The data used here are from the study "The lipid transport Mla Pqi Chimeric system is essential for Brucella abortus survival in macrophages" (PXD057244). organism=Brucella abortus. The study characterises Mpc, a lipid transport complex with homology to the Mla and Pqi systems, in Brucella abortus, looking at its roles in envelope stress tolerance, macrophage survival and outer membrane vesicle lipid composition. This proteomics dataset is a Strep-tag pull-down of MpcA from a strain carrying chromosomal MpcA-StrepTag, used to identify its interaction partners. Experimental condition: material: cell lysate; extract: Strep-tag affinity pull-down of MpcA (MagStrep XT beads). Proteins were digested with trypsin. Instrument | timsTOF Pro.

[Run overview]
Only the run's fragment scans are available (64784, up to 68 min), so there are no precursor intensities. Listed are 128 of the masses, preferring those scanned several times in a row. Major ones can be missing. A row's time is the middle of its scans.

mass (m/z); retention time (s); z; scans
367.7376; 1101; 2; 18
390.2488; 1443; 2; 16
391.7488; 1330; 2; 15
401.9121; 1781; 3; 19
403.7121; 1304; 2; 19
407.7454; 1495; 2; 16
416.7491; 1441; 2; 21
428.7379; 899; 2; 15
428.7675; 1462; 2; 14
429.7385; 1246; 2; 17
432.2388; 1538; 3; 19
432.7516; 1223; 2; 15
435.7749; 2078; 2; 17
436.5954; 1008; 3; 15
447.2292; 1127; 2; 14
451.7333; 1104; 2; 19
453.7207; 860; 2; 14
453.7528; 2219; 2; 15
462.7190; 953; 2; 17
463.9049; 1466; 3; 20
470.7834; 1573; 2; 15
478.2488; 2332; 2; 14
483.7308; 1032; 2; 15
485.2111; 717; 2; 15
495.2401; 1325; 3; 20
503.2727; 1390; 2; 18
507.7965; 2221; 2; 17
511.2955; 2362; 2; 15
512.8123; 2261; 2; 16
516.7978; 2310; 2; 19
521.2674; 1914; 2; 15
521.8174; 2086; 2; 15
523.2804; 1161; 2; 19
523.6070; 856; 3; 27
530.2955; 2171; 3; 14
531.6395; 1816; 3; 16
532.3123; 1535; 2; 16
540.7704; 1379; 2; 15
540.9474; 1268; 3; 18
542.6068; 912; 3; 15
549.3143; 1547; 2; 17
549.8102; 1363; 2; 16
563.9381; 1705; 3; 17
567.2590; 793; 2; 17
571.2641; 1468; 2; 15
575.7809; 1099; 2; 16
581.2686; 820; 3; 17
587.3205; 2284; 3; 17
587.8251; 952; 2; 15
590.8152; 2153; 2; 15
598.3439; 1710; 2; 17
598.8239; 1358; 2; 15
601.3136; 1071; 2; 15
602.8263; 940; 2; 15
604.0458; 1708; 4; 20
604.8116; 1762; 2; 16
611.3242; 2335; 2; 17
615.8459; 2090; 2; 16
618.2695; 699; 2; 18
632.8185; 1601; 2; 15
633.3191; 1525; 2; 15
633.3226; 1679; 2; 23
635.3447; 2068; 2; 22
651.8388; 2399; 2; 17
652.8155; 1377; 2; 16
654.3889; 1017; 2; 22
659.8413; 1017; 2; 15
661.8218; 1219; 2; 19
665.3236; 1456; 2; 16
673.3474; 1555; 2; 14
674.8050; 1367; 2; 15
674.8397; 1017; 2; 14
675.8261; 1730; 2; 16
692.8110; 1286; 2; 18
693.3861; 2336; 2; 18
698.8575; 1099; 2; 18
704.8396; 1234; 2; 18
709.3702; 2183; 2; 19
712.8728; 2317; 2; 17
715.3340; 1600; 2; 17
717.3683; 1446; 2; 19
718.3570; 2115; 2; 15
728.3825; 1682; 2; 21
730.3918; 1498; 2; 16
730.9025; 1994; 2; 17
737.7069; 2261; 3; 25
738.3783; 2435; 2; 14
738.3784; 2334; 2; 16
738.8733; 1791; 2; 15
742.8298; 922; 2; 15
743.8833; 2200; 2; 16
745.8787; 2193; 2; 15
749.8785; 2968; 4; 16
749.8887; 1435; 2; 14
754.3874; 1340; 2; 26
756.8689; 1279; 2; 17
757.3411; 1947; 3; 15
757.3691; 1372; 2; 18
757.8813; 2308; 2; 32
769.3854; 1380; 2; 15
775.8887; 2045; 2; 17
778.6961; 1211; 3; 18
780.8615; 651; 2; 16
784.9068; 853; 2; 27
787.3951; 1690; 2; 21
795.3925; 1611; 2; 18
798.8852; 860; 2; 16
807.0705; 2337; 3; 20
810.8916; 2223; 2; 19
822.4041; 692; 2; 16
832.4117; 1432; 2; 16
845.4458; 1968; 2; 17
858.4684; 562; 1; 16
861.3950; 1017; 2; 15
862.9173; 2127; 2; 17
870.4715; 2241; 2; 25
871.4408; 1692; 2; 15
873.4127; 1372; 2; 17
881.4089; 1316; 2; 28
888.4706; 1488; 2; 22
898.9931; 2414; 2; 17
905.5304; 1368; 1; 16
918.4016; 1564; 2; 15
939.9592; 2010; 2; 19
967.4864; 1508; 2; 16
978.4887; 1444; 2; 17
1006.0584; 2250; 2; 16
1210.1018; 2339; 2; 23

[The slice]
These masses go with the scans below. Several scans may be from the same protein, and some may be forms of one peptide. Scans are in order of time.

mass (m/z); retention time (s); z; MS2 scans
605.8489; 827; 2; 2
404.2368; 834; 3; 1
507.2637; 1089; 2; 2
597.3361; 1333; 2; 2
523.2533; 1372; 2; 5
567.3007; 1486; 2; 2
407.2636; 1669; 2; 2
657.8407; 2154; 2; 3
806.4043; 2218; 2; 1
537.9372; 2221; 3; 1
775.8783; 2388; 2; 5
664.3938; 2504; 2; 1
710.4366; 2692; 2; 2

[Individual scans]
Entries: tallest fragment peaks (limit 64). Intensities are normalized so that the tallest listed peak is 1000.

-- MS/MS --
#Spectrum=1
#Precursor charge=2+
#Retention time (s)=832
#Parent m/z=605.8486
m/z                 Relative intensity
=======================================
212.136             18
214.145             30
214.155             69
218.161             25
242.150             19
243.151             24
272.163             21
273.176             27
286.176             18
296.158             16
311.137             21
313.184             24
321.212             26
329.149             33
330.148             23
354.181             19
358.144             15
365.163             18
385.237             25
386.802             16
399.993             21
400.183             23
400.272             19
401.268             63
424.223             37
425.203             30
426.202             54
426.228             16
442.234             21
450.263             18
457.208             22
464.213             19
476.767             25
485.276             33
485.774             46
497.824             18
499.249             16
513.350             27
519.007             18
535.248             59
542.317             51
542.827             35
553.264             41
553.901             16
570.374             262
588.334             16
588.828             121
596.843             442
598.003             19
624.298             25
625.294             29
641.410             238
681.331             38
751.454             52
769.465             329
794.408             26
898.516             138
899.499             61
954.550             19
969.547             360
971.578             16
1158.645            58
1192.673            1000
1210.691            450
Candidate peptides: {"QIAEQAGIKPR": "99%"}
Protein: NtrX, nitrogen regulation protein NtrX (ntrX, Q57D23)
Assigned peaks: a2 = 214.155; b2 = 242.150; b3-17 = 296.158; b3 = 313.184; y6^2+ = 321.212; y7^2+ = 385.237; internal-AEQA = 400.183; y3 = 400.272; b4-18 = 424.223; b4-17 = 425.203; b4 = 442.234; y9-17^2+ = 476.767; y9^2+ = 485.276; y4 = 513.350; b5-17 = 553.264; y5 = 570.374; precursor-18^2+ = 596.843; b6-17 = 624.298; y6 = 641.410; y7 = 769.465; b8-17 = 794.408; y8 = 898.516; y9 = 969.547; precursor = 1210.691

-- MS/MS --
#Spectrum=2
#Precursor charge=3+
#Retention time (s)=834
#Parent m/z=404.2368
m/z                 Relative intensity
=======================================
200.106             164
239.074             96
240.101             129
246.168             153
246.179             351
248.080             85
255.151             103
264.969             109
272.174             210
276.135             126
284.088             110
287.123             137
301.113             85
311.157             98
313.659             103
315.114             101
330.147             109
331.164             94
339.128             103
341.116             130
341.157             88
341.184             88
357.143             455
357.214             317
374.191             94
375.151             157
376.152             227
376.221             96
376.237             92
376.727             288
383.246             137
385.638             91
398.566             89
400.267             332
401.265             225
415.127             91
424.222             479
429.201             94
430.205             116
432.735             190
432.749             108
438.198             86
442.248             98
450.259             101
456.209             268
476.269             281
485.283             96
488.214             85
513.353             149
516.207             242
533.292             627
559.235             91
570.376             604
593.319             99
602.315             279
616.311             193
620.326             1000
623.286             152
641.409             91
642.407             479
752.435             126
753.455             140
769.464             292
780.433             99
The same neutral mass as scan 1, in a different charge state and at about the same time. Shared peaks include scan 1's y3, y4, y5, y6, y7 and y9^2+.
Candidate peptides: {"QIAEQAGIKPR": "99%"}
Protein: NtrX, nitrogen regulation protein NtrX (ntrX, Q57D23)
Assigned peaks: y2 = 272.174; y7-17^2+ = 376.727; y3-17 = 383.246; precursor-17^3+ = 398.566; y3 = 400.267; b4-18 = 424.222; y9-18^2+ = 476.269; y9^2+ = 485.283; y4 = 513.353; y5 = 570.376; y6 = 641.409; y7-17 = 752.435; y7 = 769.464

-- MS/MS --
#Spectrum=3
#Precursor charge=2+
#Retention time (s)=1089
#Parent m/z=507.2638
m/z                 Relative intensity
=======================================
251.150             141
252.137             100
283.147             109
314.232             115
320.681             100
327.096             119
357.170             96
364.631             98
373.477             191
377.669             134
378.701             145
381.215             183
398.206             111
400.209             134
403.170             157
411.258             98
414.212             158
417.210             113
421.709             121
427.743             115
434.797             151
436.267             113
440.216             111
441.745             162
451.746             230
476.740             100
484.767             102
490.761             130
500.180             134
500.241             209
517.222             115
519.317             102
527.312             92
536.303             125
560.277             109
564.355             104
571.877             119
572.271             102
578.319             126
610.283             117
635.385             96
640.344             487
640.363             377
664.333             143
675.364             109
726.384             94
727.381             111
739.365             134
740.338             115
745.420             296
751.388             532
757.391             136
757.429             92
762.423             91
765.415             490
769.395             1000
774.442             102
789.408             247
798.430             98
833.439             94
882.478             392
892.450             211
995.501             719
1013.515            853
Candidate peptides: {"MLENLTHR": "90%"}
Protein: Glutamate synthase [NADPH] large chain (gltB, Q57A29)
Assigned peaks: y5^2+ = 320.681; y7^2+ = 441.745; y5 = 640.344; y6-18 = 751.388; y6 = 769.395; y7 = 882.478; precursor = 1013.515

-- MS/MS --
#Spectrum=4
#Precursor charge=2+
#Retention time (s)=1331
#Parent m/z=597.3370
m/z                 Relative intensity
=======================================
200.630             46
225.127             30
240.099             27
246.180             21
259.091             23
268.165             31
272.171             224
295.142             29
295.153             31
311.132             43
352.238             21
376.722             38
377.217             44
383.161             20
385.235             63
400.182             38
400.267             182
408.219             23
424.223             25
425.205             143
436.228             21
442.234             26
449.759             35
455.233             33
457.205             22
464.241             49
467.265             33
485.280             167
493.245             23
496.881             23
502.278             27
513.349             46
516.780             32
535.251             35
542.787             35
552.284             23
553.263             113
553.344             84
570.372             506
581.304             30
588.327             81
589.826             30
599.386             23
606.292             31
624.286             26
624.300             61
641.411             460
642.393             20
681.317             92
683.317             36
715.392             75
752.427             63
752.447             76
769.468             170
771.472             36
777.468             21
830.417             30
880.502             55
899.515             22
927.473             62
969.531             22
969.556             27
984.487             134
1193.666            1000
Compared with scan 1, the neutral mass is about 17.02 Da lighter. Recurring here: scan 1's y3, y4, y5, y6, y7, y7^2+, y9 and y9^2+. Shifted by that mass: that scan's b2 to 225.127, b4 to 425.205.
Candidate peptides: {"[Gln->pyro-Glu]-QIAEQAGIKPR": "99%"}
Protein: NtrX, nitrogen regulation protein NtrX (ntrX, Q57D23)
Assigned peaks: b2 = 225.127; a3 = 268.165; y2 = 272.171; y7-17^2+ = 376.722; y7^2+ = 385.235; internal-AEQA = 400.182; y3 = 400.267; b4 = 425.205; y8^2+ = 449.759; y9^2+ = 485.280; y4 = 513.349; b5-18 = 535.251; b5 = 553.263; y5-17 = 553.344; y5 = 570.372; precursor-18^2+ = 588.327; b6-18 = 606.292; b6 = 624.300; y6 = 641.411; b7 = 681.317; y7-17 = 752.447; y7 = 769.468; y8-18 = 880.502; y9 = 969.556; precursor = 1193.666

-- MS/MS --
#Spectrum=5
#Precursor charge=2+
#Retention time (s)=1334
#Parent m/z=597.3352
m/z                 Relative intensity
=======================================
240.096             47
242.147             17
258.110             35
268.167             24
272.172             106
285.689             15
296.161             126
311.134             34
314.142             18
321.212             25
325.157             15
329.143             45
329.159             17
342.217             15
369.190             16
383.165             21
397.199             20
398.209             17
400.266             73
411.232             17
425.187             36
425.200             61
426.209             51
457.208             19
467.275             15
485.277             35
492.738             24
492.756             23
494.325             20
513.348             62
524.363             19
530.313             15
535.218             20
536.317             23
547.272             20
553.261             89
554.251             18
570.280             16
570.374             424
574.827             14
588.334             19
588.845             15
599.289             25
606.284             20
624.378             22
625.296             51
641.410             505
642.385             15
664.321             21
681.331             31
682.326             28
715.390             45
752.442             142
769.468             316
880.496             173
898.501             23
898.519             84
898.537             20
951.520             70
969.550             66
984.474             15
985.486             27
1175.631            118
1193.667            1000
The same precursor as scan 4 and at about the same time. Recurring here: scan 4's y2, y3, y4, y5, y6, y7, y9 and y9^2+.
Candidate peptides: {"[Gln->pyro-Glu]-QIAEQAGIKPR": "99%"}
Protein: NtrX, nitrogen regulation protein NtrX (ntrX, Q57D23)
Assigned peaks: internal-EQ-18 = 240.096; internal-EQ = 258.110; a3 = 268.167; y2 = 272.172; y5^2+ = 285.689; b3 = 296.161; internal-AEQ-18 = 311.134; y6^2+ = 321.212; internal-AEQ = 329.143; y3 = 400.266; b4 = 425.200; y9^2+ = 485.277; y4 = 513.348; b5 = 553.261; y5 = 570.374; precursor-18^2+ = 588.334; b6-18 = 606.284; y6-17 = 624.378; y6 = 641.410; y7-17 = 752.442; y7 = 769.468; y8-18 = 880.496; y8 = 898.519; y9 = 969.550; precursor = 1193.667

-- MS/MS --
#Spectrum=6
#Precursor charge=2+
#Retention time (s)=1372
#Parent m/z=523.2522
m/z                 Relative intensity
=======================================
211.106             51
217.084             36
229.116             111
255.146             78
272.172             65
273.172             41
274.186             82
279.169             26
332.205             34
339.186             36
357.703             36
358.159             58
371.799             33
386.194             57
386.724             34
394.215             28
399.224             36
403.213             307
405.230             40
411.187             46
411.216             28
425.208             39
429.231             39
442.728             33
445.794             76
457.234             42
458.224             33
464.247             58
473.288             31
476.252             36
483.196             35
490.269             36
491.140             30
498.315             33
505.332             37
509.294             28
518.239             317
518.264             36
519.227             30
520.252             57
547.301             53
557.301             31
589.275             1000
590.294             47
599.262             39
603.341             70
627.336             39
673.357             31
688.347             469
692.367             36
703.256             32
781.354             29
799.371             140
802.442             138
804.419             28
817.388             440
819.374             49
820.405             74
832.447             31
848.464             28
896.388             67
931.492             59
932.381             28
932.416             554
Candidate peptides: {"LDEVADMPR": "99%"}
Protein: NtrX, nitrogen regulation protein NtrX (ntrX, Q57D23)
Assigned peaks: b2-18 = 211.106; b2 = 229.116; y2-17 = 255.146; y2 = 272.172; b3 = 358.159; y3 = 403.213; b4 = 457.234; y4 = 518.239; y5 = 589.275; y6 = 688.347; y7-18 = 799.371; y7 = 817.388; y8 = 932.416

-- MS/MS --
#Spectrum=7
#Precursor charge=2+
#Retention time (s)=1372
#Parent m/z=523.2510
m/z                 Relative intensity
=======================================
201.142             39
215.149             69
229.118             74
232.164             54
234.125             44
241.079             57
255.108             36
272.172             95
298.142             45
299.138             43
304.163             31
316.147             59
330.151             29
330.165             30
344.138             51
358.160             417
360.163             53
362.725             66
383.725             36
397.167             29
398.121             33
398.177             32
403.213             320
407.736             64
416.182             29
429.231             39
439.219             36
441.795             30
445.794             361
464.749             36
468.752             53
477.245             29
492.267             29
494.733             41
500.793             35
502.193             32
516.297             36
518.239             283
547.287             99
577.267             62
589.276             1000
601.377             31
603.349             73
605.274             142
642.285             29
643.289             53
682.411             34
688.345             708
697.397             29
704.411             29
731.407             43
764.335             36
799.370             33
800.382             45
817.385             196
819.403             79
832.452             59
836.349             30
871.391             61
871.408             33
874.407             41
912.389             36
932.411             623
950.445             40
The same precursor as scan 6 and at about the same time. The peaks in common include scan 6's b3, y2, y3, y4, y5, y6, y7 and y8.
Candidate peptides: {"LDEVADMPR": "99%"}
Protein: NtrX, nitrogen regulation protein NtrX (ntrX, Q57D23)
Assigned peaks: b2 = 229.118; y2 = 272.172; a3 = 330.165; b3 = 358.160; y3 = 403.213; b4-18 = 439.219; y4 = 518.239; y5 = 589.276; b6 = 643.289; y6 = 688.345; y7-18 = 799.370; y7 = 817.385; b8 = 871.391; y8 = 932.411

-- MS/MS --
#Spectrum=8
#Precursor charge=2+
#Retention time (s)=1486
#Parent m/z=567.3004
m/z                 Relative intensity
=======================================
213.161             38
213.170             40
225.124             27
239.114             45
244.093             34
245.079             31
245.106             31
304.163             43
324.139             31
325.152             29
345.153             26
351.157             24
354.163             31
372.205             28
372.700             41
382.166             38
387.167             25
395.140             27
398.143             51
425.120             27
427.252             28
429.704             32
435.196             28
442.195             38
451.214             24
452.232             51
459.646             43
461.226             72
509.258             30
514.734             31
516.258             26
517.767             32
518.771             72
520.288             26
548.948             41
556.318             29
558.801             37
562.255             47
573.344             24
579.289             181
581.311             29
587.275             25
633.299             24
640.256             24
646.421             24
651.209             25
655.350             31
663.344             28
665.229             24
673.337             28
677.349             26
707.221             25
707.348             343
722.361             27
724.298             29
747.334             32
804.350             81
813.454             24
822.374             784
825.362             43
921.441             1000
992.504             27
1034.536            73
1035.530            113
Candidate peptides: {"VLVDQQFER": "99%"}
Protein: NtrX, nitrogen regulation protein NtrX (ntrX, Q57D23)
Assigned peaks: b2 = 213.161; internal-DQ = 244.093; y2 = 304.163; b4 = 427.252; y7^2+ = 461.226; y8-17^2+ = 509.258; y8^2+ = 517.767; y4-17 = 562.255; y4 = 579.289; y5 = 707.348; y6 = 822.374; y7 = 921.441; y8 = 1034.536

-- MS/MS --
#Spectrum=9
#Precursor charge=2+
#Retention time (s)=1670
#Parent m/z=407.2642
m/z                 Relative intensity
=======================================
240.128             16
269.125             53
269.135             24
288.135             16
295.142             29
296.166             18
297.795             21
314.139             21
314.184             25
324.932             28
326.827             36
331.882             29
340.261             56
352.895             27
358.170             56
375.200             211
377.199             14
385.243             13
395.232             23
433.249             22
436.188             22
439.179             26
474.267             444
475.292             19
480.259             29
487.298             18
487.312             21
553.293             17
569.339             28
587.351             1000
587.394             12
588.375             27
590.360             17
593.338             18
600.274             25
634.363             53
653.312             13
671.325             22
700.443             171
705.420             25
Candidate peptides: {"LILVAER": "99%"}
Protein: NtrX, nitrogen regulation protein NtrX (ntrX, Q57D23)
Assigned peaks: b3 = 340.261; y3-17 = 358.170; y3 = 375.200; y4 = 474.267; y5-18 = 569.339; y5 = 587.351; y6 = 700.443

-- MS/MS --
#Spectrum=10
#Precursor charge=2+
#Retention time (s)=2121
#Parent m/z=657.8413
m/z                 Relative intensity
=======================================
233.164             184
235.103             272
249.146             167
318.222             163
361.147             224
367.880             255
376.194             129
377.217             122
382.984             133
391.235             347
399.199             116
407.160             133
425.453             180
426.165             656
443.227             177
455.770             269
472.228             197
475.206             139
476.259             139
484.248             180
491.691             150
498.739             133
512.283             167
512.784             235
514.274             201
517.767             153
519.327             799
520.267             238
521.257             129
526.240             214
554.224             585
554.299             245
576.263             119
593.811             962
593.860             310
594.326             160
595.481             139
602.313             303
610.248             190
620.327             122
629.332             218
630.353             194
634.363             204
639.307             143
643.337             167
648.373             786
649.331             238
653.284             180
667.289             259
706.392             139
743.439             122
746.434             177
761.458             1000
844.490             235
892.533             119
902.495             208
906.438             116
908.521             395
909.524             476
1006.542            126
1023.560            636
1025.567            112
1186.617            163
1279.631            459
Candidate peptides: {"GAYDFIEKPFK": "99%"}
Protein: NtrX, nitrogen regulation protein NtrX (ntrX, Q57D23)
Assigned peaks: y3 = 391.235; b4 = 407.160; internal-YDF = 426.165; y8^2+ = 512.283; y4 = 519.327; b5 = 554.224; y9^2+ = 593.811; y10-18^2+ = 620.327; y10^2+ = 629.332; y5-18 = 630.353; y5 = 648.373; precursor-17^2+ = 649.331; y6-18 = 743.439; y6 = 761.458; b8-18 = 906.438; y7 = 908.521; y8-17 = 1006.542; y8 = 1023.560; y9 = 1186.617

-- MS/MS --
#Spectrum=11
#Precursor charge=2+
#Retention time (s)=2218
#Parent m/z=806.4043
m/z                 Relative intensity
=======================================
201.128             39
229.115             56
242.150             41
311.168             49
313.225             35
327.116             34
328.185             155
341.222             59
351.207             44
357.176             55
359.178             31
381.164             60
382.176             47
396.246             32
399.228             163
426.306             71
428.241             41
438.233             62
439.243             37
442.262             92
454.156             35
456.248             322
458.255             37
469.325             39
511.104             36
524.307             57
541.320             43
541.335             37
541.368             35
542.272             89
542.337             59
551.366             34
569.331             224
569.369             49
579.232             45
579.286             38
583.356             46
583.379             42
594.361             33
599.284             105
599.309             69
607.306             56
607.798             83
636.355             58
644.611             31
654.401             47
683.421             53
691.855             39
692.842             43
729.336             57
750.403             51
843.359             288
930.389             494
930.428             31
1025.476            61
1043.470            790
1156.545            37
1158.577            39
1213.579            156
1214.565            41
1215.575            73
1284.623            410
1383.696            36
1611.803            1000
Candidate peptides: {"DLVAGILSDEGHETR": "99%"}
Protein: NtrX, nitrogen regulation protein NtrX (ntrX, Q57D23)
Assigned peaks: b2 = 229.115; internal-AGI = 242.150; b3 = 328.185; b4 = 399.228; b5-18 = 438.233; b5 = 456.248; a6 = 541.335; y4 = 542.272; b6 = 569.331; y5 = 599.284; y11^2+ = 607.306; y7 = 843.359; y8 = 930.389; y9-18 = 1025.476; y9 = 1043.470; y10 = 1156.545; y11 = 1213.579; y12 = 1284.623; y13 = 1383.696; precursor = 1611.803

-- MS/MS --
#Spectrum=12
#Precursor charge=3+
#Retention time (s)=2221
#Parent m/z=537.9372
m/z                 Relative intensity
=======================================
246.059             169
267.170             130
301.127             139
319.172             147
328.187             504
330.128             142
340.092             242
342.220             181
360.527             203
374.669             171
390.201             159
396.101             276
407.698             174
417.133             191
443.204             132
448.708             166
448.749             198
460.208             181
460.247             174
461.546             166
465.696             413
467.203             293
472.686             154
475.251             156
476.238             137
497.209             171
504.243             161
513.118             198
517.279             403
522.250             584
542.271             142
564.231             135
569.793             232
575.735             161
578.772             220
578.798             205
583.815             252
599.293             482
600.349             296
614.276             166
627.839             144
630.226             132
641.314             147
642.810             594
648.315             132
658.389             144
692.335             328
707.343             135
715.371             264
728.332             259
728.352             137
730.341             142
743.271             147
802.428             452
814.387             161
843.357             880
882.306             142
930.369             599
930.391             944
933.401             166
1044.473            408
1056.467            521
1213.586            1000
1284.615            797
Same neutral mass as scan 11, in a different charge state and at about the same time. Shared peaks include that scan's b3, y4, y5, y7, y8, y11 and y12.
Candidate peptides: {"DLVAGILSDEGHETR": "99%"}
Protein: NtrX, nitrogen regulation protein NtrX (ntrX, Q57D23)
Assigned peaks: b3 = 328.187; y8^2+ = 465.696; y9^2+ = 522.250; y4 = 542.271; y10^2+ = 578.772; y5 = 599.293; y12^2+ = 642.810; y13^2+ = 692.335; y6 = 728.332; y7 = 843.357; y8 = 930.391; y11 = 1213.586; y12 = 1284.615

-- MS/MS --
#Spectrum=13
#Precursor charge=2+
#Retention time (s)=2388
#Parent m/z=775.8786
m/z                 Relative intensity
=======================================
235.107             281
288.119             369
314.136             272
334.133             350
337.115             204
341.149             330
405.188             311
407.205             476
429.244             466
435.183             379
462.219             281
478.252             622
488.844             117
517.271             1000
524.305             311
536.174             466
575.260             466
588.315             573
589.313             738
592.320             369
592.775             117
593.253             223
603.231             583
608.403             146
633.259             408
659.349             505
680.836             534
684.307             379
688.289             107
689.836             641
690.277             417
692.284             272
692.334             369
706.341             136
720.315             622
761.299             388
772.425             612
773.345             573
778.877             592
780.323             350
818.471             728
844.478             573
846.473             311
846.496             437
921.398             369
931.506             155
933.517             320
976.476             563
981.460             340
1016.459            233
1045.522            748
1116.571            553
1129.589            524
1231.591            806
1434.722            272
Candidate peptides: {"TAFDADSALAAINDR": "99%"}
Protein: NtrX, nitrogen regulation protein NtrX (ntrX, Q57D23)
Assigned peaks: b4 = 435.183; y4 = 517.271; y5 = 588.315; b6-18 = 603.231; y6 = 659.349; y13-18^2+ = 680.836; y13^2+ = 689.836; b7-18 = 690.277; b8-18 = 761.299; y7 = 772.425; b11-18 = 1016.459; y10 = 1045.522; y11 = 1116.571; y12 = 1231.591

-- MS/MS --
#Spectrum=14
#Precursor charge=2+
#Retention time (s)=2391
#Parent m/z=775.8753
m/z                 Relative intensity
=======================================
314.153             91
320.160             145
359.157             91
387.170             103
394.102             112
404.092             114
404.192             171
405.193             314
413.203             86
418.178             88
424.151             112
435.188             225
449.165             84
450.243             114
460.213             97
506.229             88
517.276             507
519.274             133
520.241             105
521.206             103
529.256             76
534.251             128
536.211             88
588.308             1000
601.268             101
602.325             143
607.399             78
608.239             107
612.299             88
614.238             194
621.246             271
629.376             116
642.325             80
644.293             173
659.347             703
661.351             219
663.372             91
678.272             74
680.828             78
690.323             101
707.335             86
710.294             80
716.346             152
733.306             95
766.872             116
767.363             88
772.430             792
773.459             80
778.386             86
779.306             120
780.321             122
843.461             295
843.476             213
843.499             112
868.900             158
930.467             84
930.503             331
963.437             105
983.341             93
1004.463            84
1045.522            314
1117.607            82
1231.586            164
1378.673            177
Same precursor as scan 13 and at about the same time. Shared peaks include that scan's b4, y4, y5, y6, y7, y10 and y12.
Candidate peptides: {"TAFDADSALAAINDR": "99%"}
Protein: NtrX, nitrogen regulation protein NtrX (ntrX, Q57D23)
Assigned peaks: b3 = 320.160; y3-17 = 387.170; y3 = 404.192; b4 = 435.188; internal-FDAD = 449.165; b5 = 506.229; y4 = 517.276; y5 = 588.308; b6 = 621.246; y6-17 = 642.325; y6 = 659.347; y13-18^2+ = 680.828; y14-18^2+ = 716.346; precursor-18^2+ = 766.872; precursor-17^2+ = 767.363; y7 = 772.430; b8 = 779.306; y8 = 843.476; y9 = 930.503; b10 = 963.437; y10 = 1045.522; y12 = 1231.586; y13 = 1378.673

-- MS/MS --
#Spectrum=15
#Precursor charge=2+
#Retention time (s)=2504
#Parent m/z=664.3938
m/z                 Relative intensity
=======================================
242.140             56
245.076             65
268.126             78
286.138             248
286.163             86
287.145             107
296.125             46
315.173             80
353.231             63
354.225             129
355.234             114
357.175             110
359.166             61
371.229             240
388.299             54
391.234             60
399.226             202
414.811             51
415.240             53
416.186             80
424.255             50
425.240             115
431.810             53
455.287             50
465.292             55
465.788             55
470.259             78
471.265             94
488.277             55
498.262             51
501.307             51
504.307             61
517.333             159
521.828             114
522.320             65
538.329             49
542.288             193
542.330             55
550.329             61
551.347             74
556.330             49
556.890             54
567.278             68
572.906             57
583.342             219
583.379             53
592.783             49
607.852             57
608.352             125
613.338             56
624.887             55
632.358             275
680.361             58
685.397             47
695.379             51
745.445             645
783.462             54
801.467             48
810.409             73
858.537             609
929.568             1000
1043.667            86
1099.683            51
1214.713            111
Candidate peptides: {"LDGLALLDEIKK": "99%"}
Protein: NtrX, nitrogen regulation protein NtrX (ntrX, Q57D23)
Assigned peaks: internal-DE = 245.076; b3-18 = 268.126; b3 = 286.138; internal-GLAL = 355.234; internal-DGLA = 357.175; a4 = 371.229; y3 = 388.299; b4 = 399.226; y8^2+ = 465.292; b5 = 470.259; y4 = 517.333; y9^2+ = 521.828; b6 = 583.342; y11^2+ = 607.852; y5 = 632.358; y6 = 745.445; y7 = 858.537; y8 = 929.568; y10 = 1099.683; y11 = 1214.713

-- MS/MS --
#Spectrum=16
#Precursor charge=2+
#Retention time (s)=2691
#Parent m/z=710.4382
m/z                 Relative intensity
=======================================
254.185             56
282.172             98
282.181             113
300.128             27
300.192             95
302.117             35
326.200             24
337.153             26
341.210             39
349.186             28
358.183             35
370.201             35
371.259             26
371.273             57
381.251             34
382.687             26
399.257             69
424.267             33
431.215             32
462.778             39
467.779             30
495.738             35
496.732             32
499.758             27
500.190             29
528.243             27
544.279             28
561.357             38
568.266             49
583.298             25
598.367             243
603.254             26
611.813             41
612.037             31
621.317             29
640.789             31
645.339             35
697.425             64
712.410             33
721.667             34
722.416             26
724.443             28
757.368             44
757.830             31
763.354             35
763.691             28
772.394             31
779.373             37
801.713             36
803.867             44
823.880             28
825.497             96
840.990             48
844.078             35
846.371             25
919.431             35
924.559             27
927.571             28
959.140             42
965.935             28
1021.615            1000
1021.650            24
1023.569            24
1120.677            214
Candidate peptides: {"LSVVPVQVPALAAR": "90%"}
Protein: NtrX, nitrogen regulation protein NtrX (ntrX, Q57D23)
Assigned peaks: b3-18 = 282.181; b3 = 300.192; b4-18 = 381.251; b4 = 399.257; y9^2+ = 462.778; y6 = 598.367; y7 = 697.425; y8 = 825.497; y9 = 924.559; y10 = 1021.615; y11 = 1120.677

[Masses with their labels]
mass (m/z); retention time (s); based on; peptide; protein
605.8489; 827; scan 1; QIAEQAGIKPR; ntrX
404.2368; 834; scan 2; QIAEQAGIKPR; ntrX
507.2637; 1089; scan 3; MLENLTHR; gltB
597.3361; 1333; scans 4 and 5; [Gln->pyro-Glu]-QIAEQAGIKPR; ntrX
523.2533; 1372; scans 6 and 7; LDEVADMPR; ntrX
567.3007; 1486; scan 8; VLVDQQFER; ntrX
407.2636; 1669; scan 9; LILVAER; ntrX
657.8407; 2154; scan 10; GAYDFIEKPFK; ntrX
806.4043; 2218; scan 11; DLVAGILSDEGHETR; ntrX
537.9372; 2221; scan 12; DLVAGILSDEGHETR; ntrX
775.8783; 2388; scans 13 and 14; TAFDADSALAAINDR; ntrX
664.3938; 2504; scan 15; LDGLALLDEIKK; ntrX
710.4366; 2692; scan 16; LSVVPVQVPALAAR; ntrX

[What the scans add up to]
- Scans 1, 2, 4, 5, 6, 7, 8, 9, 10, 11, 12, 13, 14, 15 and 16: 9 peptides of NtrX, nitrogen regulation protein NtrX (ntrX, Q57D23). These scans cover residues 16-45, 61-72, 98-108, 112-118, 236-244, 253-261, 299-312 and 326-336 of its 453 residues.